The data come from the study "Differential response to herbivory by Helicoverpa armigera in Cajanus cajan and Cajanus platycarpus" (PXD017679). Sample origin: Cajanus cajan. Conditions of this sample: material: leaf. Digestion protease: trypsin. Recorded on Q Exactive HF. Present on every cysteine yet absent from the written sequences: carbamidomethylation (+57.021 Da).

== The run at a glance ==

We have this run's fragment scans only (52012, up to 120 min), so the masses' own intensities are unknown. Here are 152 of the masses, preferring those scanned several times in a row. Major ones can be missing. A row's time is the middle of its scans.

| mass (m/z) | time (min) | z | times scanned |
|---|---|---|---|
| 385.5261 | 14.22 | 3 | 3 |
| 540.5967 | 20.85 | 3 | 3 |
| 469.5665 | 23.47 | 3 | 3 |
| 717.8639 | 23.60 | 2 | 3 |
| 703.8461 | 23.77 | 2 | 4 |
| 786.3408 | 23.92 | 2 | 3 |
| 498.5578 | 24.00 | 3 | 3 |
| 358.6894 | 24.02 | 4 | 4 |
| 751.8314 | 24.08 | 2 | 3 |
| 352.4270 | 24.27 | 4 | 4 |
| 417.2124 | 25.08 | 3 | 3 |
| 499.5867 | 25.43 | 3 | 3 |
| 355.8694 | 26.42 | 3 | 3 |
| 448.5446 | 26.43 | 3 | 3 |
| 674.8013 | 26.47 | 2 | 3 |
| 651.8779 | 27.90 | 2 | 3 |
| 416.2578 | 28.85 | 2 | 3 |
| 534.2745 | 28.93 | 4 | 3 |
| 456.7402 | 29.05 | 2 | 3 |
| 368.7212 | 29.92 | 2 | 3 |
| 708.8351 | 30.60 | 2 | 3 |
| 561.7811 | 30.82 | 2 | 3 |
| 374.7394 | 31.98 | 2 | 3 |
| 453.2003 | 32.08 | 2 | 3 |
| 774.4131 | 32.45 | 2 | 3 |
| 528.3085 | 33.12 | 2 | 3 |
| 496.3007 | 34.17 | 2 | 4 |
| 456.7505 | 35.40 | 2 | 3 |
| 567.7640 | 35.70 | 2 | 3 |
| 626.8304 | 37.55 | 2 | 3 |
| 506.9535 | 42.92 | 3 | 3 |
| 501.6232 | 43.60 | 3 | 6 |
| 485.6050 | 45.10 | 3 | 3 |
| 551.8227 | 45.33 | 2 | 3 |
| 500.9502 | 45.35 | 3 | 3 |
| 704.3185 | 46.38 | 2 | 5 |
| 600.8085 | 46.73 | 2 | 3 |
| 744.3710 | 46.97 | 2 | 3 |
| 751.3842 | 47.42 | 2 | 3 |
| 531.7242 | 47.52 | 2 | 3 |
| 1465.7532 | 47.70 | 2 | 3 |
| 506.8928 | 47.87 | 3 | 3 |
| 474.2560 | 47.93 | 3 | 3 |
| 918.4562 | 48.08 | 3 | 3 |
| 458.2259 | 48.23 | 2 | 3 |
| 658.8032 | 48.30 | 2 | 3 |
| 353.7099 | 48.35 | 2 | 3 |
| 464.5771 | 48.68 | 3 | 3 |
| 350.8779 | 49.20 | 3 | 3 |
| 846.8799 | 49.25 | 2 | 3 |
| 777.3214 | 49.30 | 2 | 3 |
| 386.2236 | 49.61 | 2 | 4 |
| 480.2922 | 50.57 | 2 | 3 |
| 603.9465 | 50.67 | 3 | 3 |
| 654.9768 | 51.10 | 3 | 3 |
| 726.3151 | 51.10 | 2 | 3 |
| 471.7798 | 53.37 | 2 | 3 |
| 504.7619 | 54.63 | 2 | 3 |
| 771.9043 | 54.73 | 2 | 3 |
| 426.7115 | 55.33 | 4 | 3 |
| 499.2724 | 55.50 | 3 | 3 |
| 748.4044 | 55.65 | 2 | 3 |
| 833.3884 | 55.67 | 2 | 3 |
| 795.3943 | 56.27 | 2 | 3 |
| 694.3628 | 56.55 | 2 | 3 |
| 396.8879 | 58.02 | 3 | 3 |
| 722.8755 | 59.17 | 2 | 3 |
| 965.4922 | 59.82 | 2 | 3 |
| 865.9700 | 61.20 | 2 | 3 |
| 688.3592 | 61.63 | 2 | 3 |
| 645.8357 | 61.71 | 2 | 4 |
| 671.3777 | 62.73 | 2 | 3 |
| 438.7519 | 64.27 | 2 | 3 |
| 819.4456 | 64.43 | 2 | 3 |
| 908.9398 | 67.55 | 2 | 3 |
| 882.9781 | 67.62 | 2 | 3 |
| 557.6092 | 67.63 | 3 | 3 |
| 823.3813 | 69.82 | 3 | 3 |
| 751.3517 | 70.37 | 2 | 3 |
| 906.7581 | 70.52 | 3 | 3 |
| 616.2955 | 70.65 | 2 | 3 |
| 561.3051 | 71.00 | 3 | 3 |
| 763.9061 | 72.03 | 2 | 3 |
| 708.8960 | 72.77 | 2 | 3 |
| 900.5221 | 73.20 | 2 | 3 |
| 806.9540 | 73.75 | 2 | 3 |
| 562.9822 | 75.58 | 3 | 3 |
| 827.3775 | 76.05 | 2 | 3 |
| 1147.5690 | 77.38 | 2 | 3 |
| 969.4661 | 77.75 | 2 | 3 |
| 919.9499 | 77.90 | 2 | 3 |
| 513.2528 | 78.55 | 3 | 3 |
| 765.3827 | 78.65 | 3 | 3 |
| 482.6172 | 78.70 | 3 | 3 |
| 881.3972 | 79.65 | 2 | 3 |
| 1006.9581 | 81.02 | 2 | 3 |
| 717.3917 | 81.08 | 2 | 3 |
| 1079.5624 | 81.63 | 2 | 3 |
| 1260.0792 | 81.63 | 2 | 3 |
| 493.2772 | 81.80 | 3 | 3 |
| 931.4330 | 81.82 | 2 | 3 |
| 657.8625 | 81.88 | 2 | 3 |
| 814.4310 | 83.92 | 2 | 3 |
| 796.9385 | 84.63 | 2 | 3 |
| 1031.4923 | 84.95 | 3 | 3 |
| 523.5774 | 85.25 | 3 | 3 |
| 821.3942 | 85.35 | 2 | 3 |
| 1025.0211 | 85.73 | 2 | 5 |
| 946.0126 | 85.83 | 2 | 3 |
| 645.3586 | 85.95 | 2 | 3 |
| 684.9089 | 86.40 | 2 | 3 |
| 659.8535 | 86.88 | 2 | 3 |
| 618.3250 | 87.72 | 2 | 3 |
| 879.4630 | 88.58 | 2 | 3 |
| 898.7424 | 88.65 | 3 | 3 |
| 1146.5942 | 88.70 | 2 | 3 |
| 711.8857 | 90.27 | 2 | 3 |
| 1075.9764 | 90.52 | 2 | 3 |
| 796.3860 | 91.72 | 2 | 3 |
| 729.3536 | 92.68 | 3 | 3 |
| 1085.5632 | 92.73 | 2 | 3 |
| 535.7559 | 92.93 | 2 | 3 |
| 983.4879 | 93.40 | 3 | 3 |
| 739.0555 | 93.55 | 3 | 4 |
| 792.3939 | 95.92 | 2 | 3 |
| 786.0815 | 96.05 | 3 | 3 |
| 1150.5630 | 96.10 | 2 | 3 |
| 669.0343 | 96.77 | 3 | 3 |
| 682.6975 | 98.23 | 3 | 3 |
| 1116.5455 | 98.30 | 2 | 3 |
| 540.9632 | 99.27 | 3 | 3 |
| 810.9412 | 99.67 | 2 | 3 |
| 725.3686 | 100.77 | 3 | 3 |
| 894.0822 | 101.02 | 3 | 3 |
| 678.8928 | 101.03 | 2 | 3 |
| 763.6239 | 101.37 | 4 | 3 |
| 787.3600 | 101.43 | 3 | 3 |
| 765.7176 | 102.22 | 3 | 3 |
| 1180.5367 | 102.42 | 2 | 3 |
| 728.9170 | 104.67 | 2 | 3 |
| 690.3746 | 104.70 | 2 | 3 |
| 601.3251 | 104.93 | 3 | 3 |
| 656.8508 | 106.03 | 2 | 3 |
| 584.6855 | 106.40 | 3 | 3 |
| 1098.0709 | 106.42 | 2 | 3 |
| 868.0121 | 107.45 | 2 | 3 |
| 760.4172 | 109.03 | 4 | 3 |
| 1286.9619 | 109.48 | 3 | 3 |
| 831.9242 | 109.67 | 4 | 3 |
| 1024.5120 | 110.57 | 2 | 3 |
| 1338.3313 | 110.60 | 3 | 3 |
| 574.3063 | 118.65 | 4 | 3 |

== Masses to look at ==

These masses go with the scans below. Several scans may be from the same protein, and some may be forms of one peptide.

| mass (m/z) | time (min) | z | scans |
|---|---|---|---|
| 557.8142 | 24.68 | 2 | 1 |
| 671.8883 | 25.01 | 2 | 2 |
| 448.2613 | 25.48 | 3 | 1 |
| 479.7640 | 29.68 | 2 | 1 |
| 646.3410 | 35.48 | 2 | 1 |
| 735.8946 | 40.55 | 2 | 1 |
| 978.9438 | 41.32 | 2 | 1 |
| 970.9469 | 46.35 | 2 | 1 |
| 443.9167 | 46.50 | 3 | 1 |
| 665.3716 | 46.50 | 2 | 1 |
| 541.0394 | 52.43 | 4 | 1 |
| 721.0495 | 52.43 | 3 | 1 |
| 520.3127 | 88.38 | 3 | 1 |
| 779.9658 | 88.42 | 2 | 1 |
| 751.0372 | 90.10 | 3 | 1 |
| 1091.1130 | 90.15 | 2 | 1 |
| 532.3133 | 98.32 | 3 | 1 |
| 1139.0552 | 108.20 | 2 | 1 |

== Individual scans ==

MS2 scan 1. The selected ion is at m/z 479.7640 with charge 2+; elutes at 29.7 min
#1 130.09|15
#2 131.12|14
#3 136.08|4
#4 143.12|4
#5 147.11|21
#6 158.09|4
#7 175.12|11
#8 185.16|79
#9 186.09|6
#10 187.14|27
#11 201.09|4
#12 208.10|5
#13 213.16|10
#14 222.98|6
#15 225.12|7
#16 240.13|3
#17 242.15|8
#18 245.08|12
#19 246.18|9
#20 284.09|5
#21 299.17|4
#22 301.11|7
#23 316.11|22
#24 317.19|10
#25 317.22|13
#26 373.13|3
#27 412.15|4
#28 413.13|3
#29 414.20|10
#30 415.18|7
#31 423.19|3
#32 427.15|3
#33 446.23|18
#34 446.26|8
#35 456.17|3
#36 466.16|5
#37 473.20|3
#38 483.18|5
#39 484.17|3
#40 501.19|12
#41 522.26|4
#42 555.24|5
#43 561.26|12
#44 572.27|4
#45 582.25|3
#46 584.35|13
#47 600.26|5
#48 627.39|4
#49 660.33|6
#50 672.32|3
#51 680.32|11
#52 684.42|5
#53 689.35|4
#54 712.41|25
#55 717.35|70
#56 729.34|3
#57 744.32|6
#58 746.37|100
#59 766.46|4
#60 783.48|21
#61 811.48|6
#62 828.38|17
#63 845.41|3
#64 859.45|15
Hits:
1) VIGQDEAVK (confidence 99%)
Source protein: ATP-dependent Clp protease ATP-binding subunit clpA isogeny (KK1_040720, A0A151R688)
Ions assigned: y1-NH3 = 130.09, y1 = 147.11, a2 = 185.16, b2 = 213.16, y2 = 246.18, IGQ internal = 299.17, GQD internal = 301.11, DEA internal = 316.11, y3 = 317.22, QDE internal = 373.13, DEAV internal = 415.18, y4 = 446.26, y6-NH3 = 672.32, y6 = 689.35, y7-NH3 = 729.34, y7 = 746.37, y8 = 859.45

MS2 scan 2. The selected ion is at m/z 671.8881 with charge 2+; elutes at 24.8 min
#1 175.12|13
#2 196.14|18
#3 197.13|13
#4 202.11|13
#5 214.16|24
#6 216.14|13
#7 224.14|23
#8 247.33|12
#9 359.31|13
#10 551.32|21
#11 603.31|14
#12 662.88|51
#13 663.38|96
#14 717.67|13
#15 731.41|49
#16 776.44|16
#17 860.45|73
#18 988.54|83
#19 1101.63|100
Hits:
1) QIIKEKEEAVR (confidence 99%)
Source protein: ATP-dependent Clp protease ATP-binding subunit clpA isogeny (KK1_040720, A0A151R688)
Ions assigned: y1 = 175.12, a2 = 214.16, b2-H2O = 224.14, y9++ = 551.32, y5 = 603.31, precursor-H2O++ = 662.88, precursor-NH3++ = 663.38, y6 = 731.41, y7 = 860.45, y8 = 988.54, y9 = 1101.63

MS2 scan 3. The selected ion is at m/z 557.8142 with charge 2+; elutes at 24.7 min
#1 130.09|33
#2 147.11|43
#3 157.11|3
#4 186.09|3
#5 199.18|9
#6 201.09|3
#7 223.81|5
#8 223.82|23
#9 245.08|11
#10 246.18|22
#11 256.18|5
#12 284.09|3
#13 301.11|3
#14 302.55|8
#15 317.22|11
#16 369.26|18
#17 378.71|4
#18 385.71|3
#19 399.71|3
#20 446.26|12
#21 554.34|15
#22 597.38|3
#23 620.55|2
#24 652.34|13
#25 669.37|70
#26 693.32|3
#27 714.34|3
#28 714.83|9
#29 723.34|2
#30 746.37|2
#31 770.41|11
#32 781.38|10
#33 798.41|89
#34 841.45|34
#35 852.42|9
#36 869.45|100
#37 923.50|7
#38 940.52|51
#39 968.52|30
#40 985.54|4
Compared with scan 1, this peptide measures about 156.10 Da heavier. Shared peaks include that scan's y1, y2, y3, y4 and y7. Moved by the same mass: that scan's b2 to 369.26 (b3 here).
Hits:
1) RVIGQDEAVK (confidence 99%)
Source protein: ATP-dependent Clp protease ATP-binding subunit clpA isogeny (KK1_040720, A0A151R688)
Ions assigned: y1-NH3 = 130.09, y1 = 147.11, GQ internal = 186.09, EA internal = 201.09, DE internal = 245.08, y2 = 246.18, b2 = 256.18, GQD internal = 301.11, y3 = 317.22, b3 = 369.26, b7++ = 399.71, y4 = 446.26, b5 = 554.34, b6-NH3 = 652.34, b6 = 669.37, y7 = 746.37, a7 = 770.41, b7-NH3 = 781.38, b7 = 798.41, a8 = 841.45, b8-NH3 = 852.42, b8 = 869.45, a9 = 940.52, b9 = 968.52

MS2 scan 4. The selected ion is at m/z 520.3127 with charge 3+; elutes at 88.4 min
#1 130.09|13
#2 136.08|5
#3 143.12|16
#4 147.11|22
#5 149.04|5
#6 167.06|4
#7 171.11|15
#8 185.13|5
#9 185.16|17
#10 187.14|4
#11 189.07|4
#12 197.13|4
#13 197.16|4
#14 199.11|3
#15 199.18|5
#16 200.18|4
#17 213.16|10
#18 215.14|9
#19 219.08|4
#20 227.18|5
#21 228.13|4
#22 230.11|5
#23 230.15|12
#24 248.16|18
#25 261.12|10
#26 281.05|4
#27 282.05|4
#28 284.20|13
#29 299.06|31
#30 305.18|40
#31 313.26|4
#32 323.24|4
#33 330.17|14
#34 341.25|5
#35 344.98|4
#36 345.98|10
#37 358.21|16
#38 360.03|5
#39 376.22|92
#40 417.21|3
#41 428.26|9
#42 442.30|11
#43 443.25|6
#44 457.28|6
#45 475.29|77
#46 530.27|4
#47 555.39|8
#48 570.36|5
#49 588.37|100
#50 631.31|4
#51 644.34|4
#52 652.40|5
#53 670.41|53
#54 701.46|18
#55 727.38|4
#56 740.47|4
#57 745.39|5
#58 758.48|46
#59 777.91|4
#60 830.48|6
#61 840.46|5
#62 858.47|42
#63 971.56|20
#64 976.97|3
Hits:
1) KVITLDMGLLVAGTK (confidence 99%)
Source protein: ATP-dependent Clp protease ATP-binding subunit clpA isogeny (KK1_040720, A0A151R688)
Ions assigned: y1-NH3 = 130.09, GL-CO internal = 143.12, y1 = 147.11, GL internal = 171.11, VI-CO internal = 185.16, IT-CO internal = 187.14, MG internal = 189.07, IT-H2O internal = 197.13, LL-CO internal = 199.18, a2 = 200.18, VI internal = 213.16, IT internal = 215.14, LL internal = 227.18, VAG internal = 228.13, AGT internal = 230.11, y2-H2O = 230.15, y2 = 248.16, GLL internal = 284.20, y3 = 305.18, a3 = 313.26, b3-H2O = 323.24, TLD internal = 330.17, b3 = 341.25, y4-H2O = 358.21, y4 = 376.22, b4 = 442.30, ITLD internal = 443.25, y5-H2O = 457.28, y5 = 475.29, b5 = 555.39, y6-H2O = 570.36, y6 = 588.37, b6-H2O = 652.40, b6 = 670.41, y7 = 701.46, y8-H2O = 740.47, y8 = 758.48, a8 = 830.48, b8-H2O = 840.46, b8 = 858.47, b9 = 971.56

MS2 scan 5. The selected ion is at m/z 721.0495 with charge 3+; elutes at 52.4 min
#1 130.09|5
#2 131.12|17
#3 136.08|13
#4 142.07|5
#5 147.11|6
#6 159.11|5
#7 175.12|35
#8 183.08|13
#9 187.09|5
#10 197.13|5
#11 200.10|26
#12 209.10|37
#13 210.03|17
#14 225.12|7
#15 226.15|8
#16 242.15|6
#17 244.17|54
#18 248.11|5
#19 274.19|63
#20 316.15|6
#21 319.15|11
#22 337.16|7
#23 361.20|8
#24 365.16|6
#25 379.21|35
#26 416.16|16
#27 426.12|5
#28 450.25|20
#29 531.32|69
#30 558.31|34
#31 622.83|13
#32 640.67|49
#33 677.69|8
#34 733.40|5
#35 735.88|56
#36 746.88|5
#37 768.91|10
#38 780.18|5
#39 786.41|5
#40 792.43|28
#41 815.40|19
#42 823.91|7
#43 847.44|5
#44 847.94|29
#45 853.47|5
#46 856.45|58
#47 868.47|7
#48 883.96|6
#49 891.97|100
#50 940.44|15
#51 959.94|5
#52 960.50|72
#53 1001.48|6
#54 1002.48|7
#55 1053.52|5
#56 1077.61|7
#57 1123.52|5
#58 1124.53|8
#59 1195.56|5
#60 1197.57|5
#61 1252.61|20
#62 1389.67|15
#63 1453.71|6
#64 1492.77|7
Hits:
1) LQHAQLPEEARELDKEVR (confidence 99%)
Source protein: ATP-dependent Clp protease ATP-binding subunit clpA isogeny (KK1_040720, A0A151R688)
Ions assigned: y1 = 175.12, AQ internal = 200.10, HA internal = 209.10, b2-NH3 = 225.12, b2 = 242.15, y2 = 274.19, QHA internal = 337.16, b3-H2O = 361.20, b3 = 379.21, b4 = 450.25, y4 = 531.32, y9++ = 558.31, y10++ = 622.83, y16+++ = 640.67, y12++ = 735.88, y13++ = 792.43, y14-H2O++ = 847.44, y14-NH3++ = 847.94, y14++ = 856.45, y15++ = 891.97, y16++ = 960.50

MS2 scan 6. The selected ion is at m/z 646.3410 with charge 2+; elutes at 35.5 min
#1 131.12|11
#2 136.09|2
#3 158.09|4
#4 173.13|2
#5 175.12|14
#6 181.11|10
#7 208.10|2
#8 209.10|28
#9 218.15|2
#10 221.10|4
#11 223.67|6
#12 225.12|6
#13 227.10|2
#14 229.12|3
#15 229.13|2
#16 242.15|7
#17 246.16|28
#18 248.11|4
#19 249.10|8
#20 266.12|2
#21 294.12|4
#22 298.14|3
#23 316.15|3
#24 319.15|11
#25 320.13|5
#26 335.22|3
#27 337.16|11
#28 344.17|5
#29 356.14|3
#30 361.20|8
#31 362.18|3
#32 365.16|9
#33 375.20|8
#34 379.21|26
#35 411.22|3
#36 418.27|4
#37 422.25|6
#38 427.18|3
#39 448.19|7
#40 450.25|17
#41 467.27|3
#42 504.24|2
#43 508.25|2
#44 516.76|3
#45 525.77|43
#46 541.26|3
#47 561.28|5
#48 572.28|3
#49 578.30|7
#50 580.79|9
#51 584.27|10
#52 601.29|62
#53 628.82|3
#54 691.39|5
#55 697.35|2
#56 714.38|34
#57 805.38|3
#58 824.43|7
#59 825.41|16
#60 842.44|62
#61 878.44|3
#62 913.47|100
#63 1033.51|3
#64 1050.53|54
Compared with scan 5, the neutral mass is about 869.46 Da lighter. Recurring here: that scan's b2, b3, b4 and y1. Shifted by that mass, divided by the ion's charge: scan 5's y16++ to 525.77 (y9++ here).
Hits:
1) LQHAQLPEEAR (confidence 99%)
Source protein: ATP-dependent Clp protease ATP-binding subunit clpA isogeny (KK1_040720, A0A151R688)
Ions assigned: y1-NH3 = 158.09, y1 = 175.12, HA-CO internal = 181.11, HA internal = 209.10, b2-NH3 = 225.12, PE internal = 227.10, y2-NH3 = 229.13, b2 = 242.15, y2 = 246.16, QH internal = 266.12, QHA internal = 337.16, PEE internal = 356.14, b3-H2O = 361.20, b3-NH3 = 362.18, y3 = 375.20, b3 = 379.21, a4 = 422.25, PEEA internal = 427.18, b4 = 450.25, y4 = 504.24, y9-H2O++ = 516.76, y9++ = 525.77, b5-NH3 = 561.28, b5 = 578.30, y10-H2O++ = 580.79, y5-NH3 = 584.27, y5 = 601.29, b6 = 691.39, y6-NH3 = 697.35, y6 = 714.38, y7-H2O = 824.43, y7-NH3 = 825.41, y7 = 842.44, y8 = 913.47, y9-NH3 = 1033.51, y9 = 1050.53

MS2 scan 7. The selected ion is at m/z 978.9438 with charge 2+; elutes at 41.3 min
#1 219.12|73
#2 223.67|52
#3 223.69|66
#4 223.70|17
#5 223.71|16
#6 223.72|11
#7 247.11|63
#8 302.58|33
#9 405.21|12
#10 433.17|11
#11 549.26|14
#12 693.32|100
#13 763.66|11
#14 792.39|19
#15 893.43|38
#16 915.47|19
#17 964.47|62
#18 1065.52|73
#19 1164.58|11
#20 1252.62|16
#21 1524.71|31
Hits:
1) M(ox)VGESADSVTATVGSGSSGNK (confidence 99%)
Source protein: ATP-dependent Clp protease ATP-binding subunit clpA isogeny (KK1_040720, A0A151R688)
Ions assigned: a2 = 219.12, b2 = 247.11, y4 = 405.21, b4 = 433.17, y6 = 549.26, y8 = 693.32, y9 = 792.39, y10 = 893.43, y11 = 964.47, y12 = 1065.52, y13 = 1164.58, y17 = 1524.71

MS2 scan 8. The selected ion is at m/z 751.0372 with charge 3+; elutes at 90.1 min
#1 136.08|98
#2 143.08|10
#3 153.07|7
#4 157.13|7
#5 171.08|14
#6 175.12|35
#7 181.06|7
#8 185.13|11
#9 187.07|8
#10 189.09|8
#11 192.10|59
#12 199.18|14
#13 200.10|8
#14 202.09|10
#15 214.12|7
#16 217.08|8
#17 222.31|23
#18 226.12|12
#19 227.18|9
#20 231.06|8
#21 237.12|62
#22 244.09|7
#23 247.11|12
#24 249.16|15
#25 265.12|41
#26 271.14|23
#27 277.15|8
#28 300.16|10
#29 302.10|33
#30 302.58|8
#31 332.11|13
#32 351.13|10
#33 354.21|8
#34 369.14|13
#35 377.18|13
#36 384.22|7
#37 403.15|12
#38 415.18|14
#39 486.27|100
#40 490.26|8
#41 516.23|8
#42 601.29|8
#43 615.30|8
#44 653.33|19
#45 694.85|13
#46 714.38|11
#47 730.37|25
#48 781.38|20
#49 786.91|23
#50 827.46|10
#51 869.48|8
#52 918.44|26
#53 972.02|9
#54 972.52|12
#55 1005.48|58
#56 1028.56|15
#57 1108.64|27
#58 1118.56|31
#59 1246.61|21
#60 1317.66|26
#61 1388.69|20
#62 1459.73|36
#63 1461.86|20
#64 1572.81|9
Hits:
1) YTDDALIAAAQLSHQYISDR (confidence 99%)
Source protein: a variant or close relative of ATP-dependent Clp protease ATP-binding subunit clpA isogeny (KK1_040720, A0A151R688)
Ions assigned: immonium Y = 136.08, AA internal = 143.08, AL-CO internal = 157.13, y1 = 175.12, AL internal = 185.13, DA internal = 187.07, LI-CO internal = 199.18, AQ internal = 200.10, AAA internal = 214.12, LI internal = 227.18, DD internal = 231.06, a2 = 237.12, b2-H2O = 247.11, YI-CO internal = 249.16, b2 = 265.12, AAQ internal = 271.14, YI internal = 277.15, DAL internal = 300.16, DDA internal = 302.10, TDD internal = 332.11, y3 = 377.18, AAQL internal = 384.22, TDDA internal = 403.15, DDAL internal = 415.18, y4 = 490.26, y10-NH3++ = 615.30, y5 = 653.33, y12++ = 694.85, y13++ = 730.37, y6 = 781.38, y14++ = 786.91, y7 = 918.44, y9 = 1118.56, y11 = 1317.66, y12 = 1388.69, y13 = 1459.73, y14 = 1572.81
Probable co-eluting peptide: ESSTYTYLLADASHPQKPALLIDPVDR, 4+, precursor 750.89. Ions: b2 = 217.08, y4 = 486.27, y5 = 601.29, y6 = 714.38, y7 = 827.46, y10 = 1108.64

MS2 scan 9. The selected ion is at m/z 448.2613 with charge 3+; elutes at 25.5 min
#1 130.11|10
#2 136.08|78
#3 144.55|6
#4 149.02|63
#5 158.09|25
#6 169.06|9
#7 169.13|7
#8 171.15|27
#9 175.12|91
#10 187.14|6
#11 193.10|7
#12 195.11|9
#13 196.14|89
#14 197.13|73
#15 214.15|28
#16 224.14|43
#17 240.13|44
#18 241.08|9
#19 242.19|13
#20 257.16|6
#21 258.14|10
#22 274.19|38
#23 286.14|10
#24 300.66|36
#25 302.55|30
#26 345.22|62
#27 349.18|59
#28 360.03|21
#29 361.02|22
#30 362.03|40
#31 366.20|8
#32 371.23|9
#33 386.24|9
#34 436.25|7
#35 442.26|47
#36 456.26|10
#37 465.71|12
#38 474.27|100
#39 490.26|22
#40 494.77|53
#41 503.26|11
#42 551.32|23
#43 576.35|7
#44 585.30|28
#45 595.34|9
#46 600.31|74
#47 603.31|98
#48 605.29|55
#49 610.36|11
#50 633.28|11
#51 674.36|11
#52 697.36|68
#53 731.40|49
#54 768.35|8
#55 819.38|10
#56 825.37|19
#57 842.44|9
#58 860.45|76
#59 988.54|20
The same neutral mass as scan 2, at another charge. Shared peaks include scan 2's y1, y5, y6, y7, y8 and y9++.
Hits:
1) QIIKEKEEAVR (confidence 99%)
Source protein: ATP-dependent Clp protease ATP-binding subunit clpA isogeny (KK1_040720, A0A151R688)
Ions assigned: y1-NH3 = 158.09, y1 = 175.12, a2 = 214.15, b2-H2O = 224.14, KE-H2O internal = 240.13, IK internal = 242.19, y2-NH3 = 257.16, KE internal = 258.14, y2 = 274.19, y3 = 345.22, y6++ = 366.20, IKE internal = 371.23, KEK internal = 386.24, precursor-H2O+++ = 442.26, y4-H2O = 456.26, y4 = 474.27, y8++ = 494.77, y9++ = 551.32, y5-H2O = 585.30, b5-NH3 = 595.34, y5 = 603.31, y6 = 731.40, y7-H2O = 842.44, y7 = 860.45, y8 = 988.54

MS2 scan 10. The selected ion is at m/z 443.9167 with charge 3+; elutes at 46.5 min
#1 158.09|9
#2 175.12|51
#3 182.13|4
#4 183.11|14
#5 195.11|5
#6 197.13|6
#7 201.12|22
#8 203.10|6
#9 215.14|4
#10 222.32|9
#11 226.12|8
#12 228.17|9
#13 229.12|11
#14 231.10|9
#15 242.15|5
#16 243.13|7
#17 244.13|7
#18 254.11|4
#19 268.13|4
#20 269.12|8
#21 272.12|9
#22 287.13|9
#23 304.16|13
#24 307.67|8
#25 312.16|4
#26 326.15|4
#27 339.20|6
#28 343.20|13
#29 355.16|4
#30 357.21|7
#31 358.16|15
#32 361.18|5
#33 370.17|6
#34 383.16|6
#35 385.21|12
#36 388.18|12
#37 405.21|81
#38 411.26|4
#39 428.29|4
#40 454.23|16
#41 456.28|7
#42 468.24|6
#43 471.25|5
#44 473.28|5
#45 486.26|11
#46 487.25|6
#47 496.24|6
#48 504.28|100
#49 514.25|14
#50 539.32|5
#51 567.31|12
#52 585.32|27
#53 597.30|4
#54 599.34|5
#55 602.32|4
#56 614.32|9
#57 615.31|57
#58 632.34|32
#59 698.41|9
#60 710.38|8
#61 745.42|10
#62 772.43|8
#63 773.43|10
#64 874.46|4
Hits:
1) VKDIELQVTER (confidence 99%)
Source protein: ATP-dependent Clp protease ATP-binding subunit clpA isogeny (KK1_040720, A0A151R688)
Ions assigned: y1-NH3 = 158.09, y1 = 175.12, VT-H2O internal = 183.11, VT internal = 201.12, TE-CO internal = 203.10, IE-CO internal = 215.14, b2 = 228.17, DI internal = 229.12, TE internal = 231.10, LQ internal = 242.15, IE internal = 243.13, y4-NH3++ = 244.13, y2-NH3 = 287.13, y2 = 304.16, y5-H2O++ = 307.67, b3 = 343.20, KDI internal = 357.21, DIE internal = 358.16, y3-NH3 = 388.18, y3 = 405.21, a4 = 428.29, b4 = 456.28, DIEL internal = 471.25, KDIE internal = 486.26, y4-NH3 = 487.25, y4 = 504.28, b5-H2O = 567.31, b5 = 585.32, y5-H2O = 614.32, y5-NH3 = 615.31, y5 = 632.34, b6 = 698.41, y6 = 745.42, y7 = 874.46

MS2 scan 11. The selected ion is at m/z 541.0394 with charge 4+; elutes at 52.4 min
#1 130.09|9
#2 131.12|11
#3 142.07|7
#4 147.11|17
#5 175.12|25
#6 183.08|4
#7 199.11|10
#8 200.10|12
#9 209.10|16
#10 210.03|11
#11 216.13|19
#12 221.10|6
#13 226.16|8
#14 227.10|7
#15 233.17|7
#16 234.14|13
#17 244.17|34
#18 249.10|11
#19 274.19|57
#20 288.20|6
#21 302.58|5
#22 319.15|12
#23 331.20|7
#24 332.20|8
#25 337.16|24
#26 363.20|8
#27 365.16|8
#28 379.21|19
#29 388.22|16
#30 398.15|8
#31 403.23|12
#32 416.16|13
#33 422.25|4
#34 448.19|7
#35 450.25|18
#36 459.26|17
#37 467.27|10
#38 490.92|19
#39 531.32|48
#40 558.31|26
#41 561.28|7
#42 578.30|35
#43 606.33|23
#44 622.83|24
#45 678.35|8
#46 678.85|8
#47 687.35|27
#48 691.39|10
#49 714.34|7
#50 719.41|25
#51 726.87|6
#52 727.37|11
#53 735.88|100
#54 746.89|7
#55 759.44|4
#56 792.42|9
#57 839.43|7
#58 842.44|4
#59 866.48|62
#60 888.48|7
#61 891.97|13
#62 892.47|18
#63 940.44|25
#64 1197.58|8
The same neutral mass as scan 5, in a different charge state and at about the same time. The peaks in common include scan 5's y1, y2, y4, y9++, y10++, y12++, y13++ and y15++.
Hits:
1) LQHAQLPEEARELDKEVR (confidence 99%)
Source protein: ATP-dependent Clp protease ATP-binding subunit clpA isogeny (KK1_040720, A0A151R688)
Ions assigned: y1 = 175.12, PE-CO internal = 199.11, AQ internal = 200.10, HA internal = 209.10, PE internal = 227.10, y2 = 274.19, QHA internal = 337.16, b3 = 379.21, y3 = 403.23, a4 = 422.25, b4 = 450.25, y12+++ = 490.92, y4 = 531.32, y9++ = 558.31, b5-NH3 = 561.28, b5 = 578.30, y10++ = 622.83, y11-H2O++ = 678.35, y11-H2O++ 13C = 678.85, y11++ = 687.35, b6 = 691.39, y12-H2O++ = 726.87, y12-NH3++ = 727.37, y12++ = 735.88, y6 = 759.44, y13++ = 792.42, y7 = 888.48, y15++ = 891.97, y15++ 13C = 892.47

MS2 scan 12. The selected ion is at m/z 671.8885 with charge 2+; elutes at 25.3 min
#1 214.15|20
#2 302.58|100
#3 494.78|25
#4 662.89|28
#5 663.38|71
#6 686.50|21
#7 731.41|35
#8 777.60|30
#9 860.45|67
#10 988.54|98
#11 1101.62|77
The same neutral mass as scan 9, at another charge and at about the same time. Recurring here: that scan's y6, y7, y8 and y8++.
Hits:
1) QIIKEKEEAVR (confidence 90%)
Source protein: ATP-dependent Clp protease ATP-binding subunit clpA isogeny (KK1_040720, A0A151R688)
Ions assigned: a2 = 214.15, y8++ = 494.78, precursor-H2O++ = 662.89, precursor-NH3++ = 663.38, y6 = 731.41, y7 = 860.45, y8 = 988.54, y9 = 1101.62

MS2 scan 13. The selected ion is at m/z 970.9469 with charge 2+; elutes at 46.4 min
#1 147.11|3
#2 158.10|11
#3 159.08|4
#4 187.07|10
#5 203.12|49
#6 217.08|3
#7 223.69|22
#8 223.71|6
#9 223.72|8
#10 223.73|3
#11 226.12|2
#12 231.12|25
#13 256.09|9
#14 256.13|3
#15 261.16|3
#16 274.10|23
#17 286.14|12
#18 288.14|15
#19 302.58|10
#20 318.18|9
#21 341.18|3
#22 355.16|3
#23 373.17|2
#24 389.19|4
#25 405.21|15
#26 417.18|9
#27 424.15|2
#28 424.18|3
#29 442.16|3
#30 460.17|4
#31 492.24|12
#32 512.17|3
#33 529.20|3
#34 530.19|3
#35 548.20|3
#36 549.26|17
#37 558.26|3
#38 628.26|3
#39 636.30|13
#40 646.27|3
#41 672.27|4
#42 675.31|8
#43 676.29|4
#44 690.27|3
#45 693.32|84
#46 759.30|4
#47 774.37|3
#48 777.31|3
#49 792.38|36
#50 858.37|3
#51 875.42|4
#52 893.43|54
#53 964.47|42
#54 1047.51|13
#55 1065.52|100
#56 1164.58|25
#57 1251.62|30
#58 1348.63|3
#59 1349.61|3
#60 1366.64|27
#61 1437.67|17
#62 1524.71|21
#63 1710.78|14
Against scan 7, the neutral mass is about 15.99 Da lighter. Recurring here: that scan's y6, y8, y9, y10, y11, y12, y13 and y17. Shifted by that mass: that scan's b2 to 231.12, b4 to 417.18.
Hits:
1) MVGESADSVTATVGSGSSGNK (confidence 99%)
Source protein: ATP-dependent Clp protease ATP-binding subunit clpA isogeny (KK1_040720, A0A151R688)
Ions assigned: y1 = 147.11, SA internal = 159.08, GE internal = 187.07, a2 = 203.12, ES internal = 217.08, b2 = 231.12, GES-H2O internal = 256.09, y2 = 261.16, GES internal = 274.10, VGE internal = 286.14, b3 = 288.14, y3 = 318.18, VGES internal = 373.17, a4 = 389.19, y4 = 405.21, b4 = 417.18, y5 = 492.24, y6 = 549.26, y7 = 636.30, b7-H2O = 672.27, y8-H2O = 675.31, y8-NH3 = 676.29, b7 = 690.27, y8 = 693.32, b8-H2O = 759.30, y9-H2O = 774.37, b8 = 777.31, y9 = 792.38, b9-H2O = 858.37, y10-H2O = 875.42, y10 = 893.43, y11 = 964.47, y12-H2O = 1047.51, y12 = 1065.52, y13 = 1164.58, y14 = 1251.62, y15-H2O = 1348.63, y15-NH3 = 1349.61, y15 = 1366.64, y16 = 1437.67, y17 = 1524.71, y19 = 1710.78

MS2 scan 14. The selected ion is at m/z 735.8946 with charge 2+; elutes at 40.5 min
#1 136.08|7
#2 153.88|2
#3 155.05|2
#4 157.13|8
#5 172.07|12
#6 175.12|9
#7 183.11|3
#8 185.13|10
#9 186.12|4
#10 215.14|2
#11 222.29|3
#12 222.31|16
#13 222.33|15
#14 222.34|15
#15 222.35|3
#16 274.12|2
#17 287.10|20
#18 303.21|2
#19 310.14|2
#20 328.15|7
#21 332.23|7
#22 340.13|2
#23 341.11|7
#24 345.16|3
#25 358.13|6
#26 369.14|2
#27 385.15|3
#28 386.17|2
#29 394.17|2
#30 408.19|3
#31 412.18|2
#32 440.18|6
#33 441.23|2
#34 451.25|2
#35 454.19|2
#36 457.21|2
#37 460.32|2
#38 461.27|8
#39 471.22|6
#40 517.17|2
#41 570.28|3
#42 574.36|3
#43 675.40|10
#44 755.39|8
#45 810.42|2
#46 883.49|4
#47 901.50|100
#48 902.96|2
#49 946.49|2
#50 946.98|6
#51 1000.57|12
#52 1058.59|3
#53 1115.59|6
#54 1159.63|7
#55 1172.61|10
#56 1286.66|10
Hits:
1) IANGDVPETIEGKK (confidence 99%)
Source protein: ATP-dependent Clp protease ATP-binding subunit clpA isogeny (KK1_040720, A0A151R688)
Ions assigned: a2 = 157.13, NG internal = 172.07, b2 = 185.13, GK internal = 186.12, TI internal = 215.14, NGD internal = 287.10, PET-H2O internal = 310.14, PET internal = 328.15, y3 = 332.23, ANGD internal = 358.13, NGDV internal = 386.17, PETI internal = 441.23, y8++ = 451.25, b5-NH3 = 454.19, y4 = 461.27, b5 = 471.22, PETIE internal = 570.28, y5 = 574.36, y6 = 675.40, y8-H2O = 883.49, y8 = 901.50, y9 = 1000.57, y10 = 1115.59, y11 = 1172.61, y12 = 1286.66

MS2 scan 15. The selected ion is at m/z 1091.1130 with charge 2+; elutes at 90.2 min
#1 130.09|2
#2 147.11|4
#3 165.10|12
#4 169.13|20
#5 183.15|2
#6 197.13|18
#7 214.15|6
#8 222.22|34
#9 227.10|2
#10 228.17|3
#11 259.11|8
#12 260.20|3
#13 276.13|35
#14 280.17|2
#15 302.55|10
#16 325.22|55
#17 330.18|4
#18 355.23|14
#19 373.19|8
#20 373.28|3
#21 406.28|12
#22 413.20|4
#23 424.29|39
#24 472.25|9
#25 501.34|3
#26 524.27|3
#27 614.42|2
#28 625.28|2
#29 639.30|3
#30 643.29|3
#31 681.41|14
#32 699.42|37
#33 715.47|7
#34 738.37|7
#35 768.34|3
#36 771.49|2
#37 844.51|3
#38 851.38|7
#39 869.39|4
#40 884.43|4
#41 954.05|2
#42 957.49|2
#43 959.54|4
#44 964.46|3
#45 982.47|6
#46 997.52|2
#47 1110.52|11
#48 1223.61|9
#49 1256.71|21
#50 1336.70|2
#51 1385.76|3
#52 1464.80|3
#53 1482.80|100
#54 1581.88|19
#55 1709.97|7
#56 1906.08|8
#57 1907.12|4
Hits:
1) FQPVKVPEPTVDETIQILK (confidence 99%)
Source protein: ATP-dependent Clp protease ATP-binding subunit clpA isogeny (KK1_040720, A0A151R688)
Ions assigned: y1-NH3 = 130.09, y1 = 147.11, PV-CO internal = 169.13, PV internal = 197.13, PE internal = 227.10, VK internal = 228.17, b2-NH3 = 259.11, y2 = 260.20, b2 = 276.13, PVK internal = 325.22, IQI internal = 355.23, b3 = 373.19, y3 = 373.28, PTVD internal = 413.20, PVKV internal = 424.29, b4 = 472.25, y4 = 501.34, PEPTV internal = 524.27, y5 = 614.42, PEPTVD internal = 639.30, PTVDET internal = 643.29, b6-H2O = 681.41, b6 = 699.42, y6 = 715.47, y7 = 844.51, y8 = 959.54, y11 = 1256.71, y12 = 1385.76, y13-H2O = 1464.80, y13 = 1482.80, y14 = 1581.88, y15 = 1709.97, y17 = 1906.08

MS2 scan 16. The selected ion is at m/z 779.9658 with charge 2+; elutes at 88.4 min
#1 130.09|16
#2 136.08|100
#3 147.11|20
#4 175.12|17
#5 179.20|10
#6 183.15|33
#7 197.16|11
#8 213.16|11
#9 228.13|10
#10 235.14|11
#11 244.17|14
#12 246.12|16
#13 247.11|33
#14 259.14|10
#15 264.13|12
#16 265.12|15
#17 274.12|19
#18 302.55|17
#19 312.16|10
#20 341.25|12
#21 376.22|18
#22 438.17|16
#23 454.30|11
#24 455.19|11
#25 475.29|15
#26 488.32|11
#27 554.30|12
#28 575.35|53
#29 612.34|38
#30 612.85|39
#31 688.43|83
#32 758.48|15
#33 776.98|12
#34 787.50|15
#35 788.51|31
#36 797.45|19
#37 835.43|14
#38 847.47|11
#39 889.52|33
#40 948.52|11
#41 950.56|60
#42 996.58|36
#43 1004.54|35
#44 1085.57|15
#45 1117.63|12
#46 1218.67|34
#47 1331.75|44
The same neutral mass as scan 4, at another charge and at about the same time. The peaks in common include scan 4's b3, y1, y4, y5 and y8.
Hits:
1) KVITLDMGLLVAGTK (confidence 99%)
Source protein: ATP-dependent Clp protease ATP-binding subunit clpA isogeny (KK1_040720, A0A151R688)
Ions assigned: y1-NH3 = 130.09, y1 = 147.11, VAG internal = 228.13, b3 = 341.25, y4 = 376.22, y5 = 475.29, y8 = 758.48, y9 = 889.52, y10 = 1004.54, y11 = 1117.63, y12 = 1218.67, y13 = 1331.75

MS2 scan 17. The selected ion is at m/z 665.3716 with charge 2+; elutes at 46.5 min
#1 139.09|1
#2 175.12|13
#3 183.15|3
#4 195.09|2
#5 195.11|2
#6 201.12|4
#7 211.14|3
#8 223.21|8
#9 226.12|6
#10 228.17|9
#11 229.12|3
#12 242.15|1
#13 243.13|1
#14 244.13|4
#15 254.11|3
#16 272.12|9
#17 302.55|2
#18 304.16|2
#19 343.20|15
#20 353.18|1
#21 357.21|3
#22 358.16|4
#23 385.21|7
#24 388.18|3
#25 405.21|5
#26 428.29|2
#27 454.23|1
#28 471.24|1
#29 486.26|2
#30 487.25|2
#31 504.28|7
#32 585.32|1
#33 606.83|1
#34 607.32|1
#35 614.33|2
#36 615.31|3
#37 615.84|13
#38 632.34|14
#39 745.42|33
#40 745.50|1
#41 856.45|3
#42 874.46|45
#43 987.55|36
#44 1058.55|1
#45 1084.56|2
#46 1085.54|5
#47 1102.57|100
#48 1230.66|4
Same neutral mass as scan 10, at another charge and at about the same time. Recurring here: that scan's b5, y1, y2, y3, y4, y5, y6 and y7.
Hits:
1) VKDIELQVTER (confidence 99%)
Source protein: ATP-dependent Clp protease ATP-binding subunit clpA isogeny (KK1_040720, A0A151R688)
Ions assigned: y1 = 175.12, VT internal = 201.12, b2-NH3 = 211.14, b2 = 228.17, DI internal = 229.12, LQ internal = 242.15, IE internal = 243.13, KD internal = 244.13, y2 = 304.16, b3 = 343.20, KDI internal = 357.21, DIE internal = 358.16, y3-NH3 = 388.18, y3 = 405.21, DIEL internal = 471.24, KDIE internal = 486.26, y4-NH3 = 487.25, y4 = 504.28, b5 = 585.32, y10-H2O++ = 606.83, y10-NH3++ = 607.32, y5-H2O = 614.33, y5-NH3 = 615.31, y10++ = 615.84, y5 = 632.34, y6 = 745.42, y7-H2O = 856.45, y7 = 874.46, y8 = 987.55, y9-H2O = 1084.56, y9-NH3 = 1085.54, y9 = 1102.57, y10 = 1230.66

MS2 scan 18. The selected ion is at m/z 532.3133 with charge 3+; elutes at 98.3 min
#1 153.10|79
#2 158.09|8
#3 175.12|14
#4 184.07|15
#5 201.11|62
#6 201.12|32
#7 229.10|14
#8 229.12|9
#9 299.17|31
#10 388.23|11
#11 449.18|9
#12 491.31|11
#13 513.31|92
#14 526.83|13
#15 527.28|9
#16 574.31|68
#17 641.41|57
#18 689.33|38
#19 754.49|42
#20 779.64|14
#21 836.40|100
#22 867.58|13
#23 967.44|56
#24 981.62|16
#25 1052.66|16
Hits:
1) GSGLDIANLLKPALGR (confidence 90%)
Source protein: a variant or close relative of ATP-dependent Clp protease ATP-binding subunit clpA isogeny (KK1_040720, A0A151R688)
Ions assigned: y1-NH3 = 158.09, y1 = 175.12, b3-H2O = 184.07, IAN internal = 299.17, y9++ = 491.31, y5 = 513.31, y10++ = 526.83, y6 = 641.41, y7 = 754.49, y8 = 867.58, y9 = 981.62, y10 = 1052.66

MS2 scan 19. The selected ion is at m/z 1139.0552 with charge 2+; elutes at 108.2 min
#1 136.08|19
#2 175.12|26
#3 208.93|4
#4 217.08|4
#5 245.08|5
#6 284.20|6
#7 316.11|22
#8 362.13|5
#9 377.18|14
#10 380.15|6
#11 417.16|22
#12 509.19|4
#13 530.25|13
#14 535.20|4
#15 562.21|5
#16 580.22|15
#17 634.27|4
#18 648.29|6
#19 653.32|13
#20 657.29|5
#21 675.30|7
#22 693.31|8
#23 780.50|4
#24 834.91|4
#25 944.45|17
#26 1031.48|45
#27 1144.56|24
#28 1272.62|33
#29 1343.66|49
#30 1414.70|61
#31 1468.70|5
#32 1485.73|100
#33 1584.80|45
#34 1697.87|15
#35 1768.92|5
Hits:
1) YTDEALVAAAQLSYQYISDR (confidence 99%)
Source protein: ATP-dependent Clp protease ATP-binding subunit clpA isogeny (KK1_040720, A0A151R688)
Ions assigned: immonium Y = 136.08, y1 = 175.12, TD internal = 217.08, DE internal = 245.08, ALV internal = 284.20, DEA internal = 316.11, b3-H2O = 362.13, y3 = 377.18, b3 = 380.15, TDEA internal = 417.16, b4 = 509.19, b5-H2O = 562.21, b5 = 580.22, y5 = 653.32, b6-H2O = 675.30, b6 = 693.31, y7 = 944.45, y8 = 1031.48, y9 = 1144.56, y10 = 1272.62, y11 = 1343.66, y12 = 1414.70, y13-NH3 = 1468.70, y13 = 1485.73, y14 = 1584.80, y15 = 1697.87, y16 = 1768.92

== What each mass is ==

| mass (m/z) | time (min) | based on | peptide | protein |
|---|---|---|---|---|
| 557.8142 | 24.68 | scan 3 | RVIGQDEAVK | ATP-dependent Clp protease ATP-binding subunit clpA isogeny (A0A151R688) |
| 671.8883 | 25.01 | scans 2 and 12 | QIIKEKEEAVR | ATP-dependent Clp protease ATP-binding subunit clpA isogeny (A0A151R688) |
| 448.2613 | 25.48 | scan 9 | QIIKEKEEAVR | ATP-dependent Clp protease ATP-binding subunit clpA isogeny (A0A151R688) |
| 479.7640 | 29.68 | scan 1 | VIGQDEAVK | ATP-dependent Clp protease ATP-binding subunit clpA isogeny (A0A151R688) |
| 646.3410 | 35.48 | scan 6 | LQHAQLPEEAR | ATP-dependent Clp protease ATP-binding subunit clpA isogeny (A0A151R688) |
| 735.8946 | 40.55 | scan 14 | IANGDVPETIEGKK | ATP-dependent Clp protease ATP-binding subunit clpA isogeny (A0A151R688) |
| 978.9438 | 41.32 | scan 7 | M(ox)VGESADSVTATVGSGSSGNK | ATP-dependent Clp protease ATP-binding subunit clpA isogeny (A0A151R688) |
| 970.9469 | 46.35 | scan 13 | MVGESADSVTATVGSGSSGNK | ATP-dependent Clp protease ATP-binding subunit clpA isogeny (A0A151R688) |
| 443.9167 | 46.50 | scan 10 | VKDIELQVTER | ATP-dependent Clp protease ATP-binding subunit clpA isogeny (A0A151R688) |
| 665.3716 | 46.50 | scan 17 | VKDIELQVTER | ATP-dependent Clp protease ATP-binding subunit clpA isogeny (A0A151R688) |
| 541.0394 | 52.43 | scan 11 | LQHAQLPEEARELDKEVR | ATP-dependent Clp protease ATP-binding subunit clpA isogeny (A0A151R688) |
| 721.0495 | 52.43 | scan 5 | LQHAQLPEEARELDKEVR | ATP-dependent Clp protease ATP-binding subunit clpA isogeny (A0A151R688) |
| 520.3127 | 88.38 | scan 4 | KVITLDMGLLVAGTK | ATP-dependent Clp protease ATP-binding subunit clpA isogeny (A0A151R688) |
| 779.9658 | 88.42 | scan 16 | KVITLDMGLLVAGTK | ATP-dependent Clp protease ATP-binding subunit clpA isogeny (A0A151R688) |
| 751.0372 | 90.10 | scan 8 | YTDDALIAAAQLSHQYISDR | a variant or close relative of ATP-dependent Clp protease ATP-binding subunit clpA isogeny (A0A151R688) |
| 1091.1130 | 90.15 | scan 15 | FQPVKVPEPTVDETIQILK | ATP-dependent Clp protease ATP-binding subunit clpA isogeny (A0A151R688) |
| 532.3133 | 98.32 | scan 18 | GSGLDIANLLKPALGR | a variant or close relative of ATP-dependent Clp protease ATP-binding subunit clpA isogeny (A0A151R688) |
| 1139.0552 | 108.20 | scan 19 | YTDEALVAAAQLSYQYISDR | ATP-dependent Clp protease ATP-binding subunit clpA isogeny (A0A151R688) |

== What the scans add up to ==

- Scans 1, 2, 3, 4, 5, 6, 7, 8, 9, 10, 11, 12, 13, 14, 15, 16, 17, 18 and 19: 13 peptides of ATP-dependent Clp protease ATP-binding subunit clpA isogeny (KK1_040720, A0A151R688) or of its close relatives.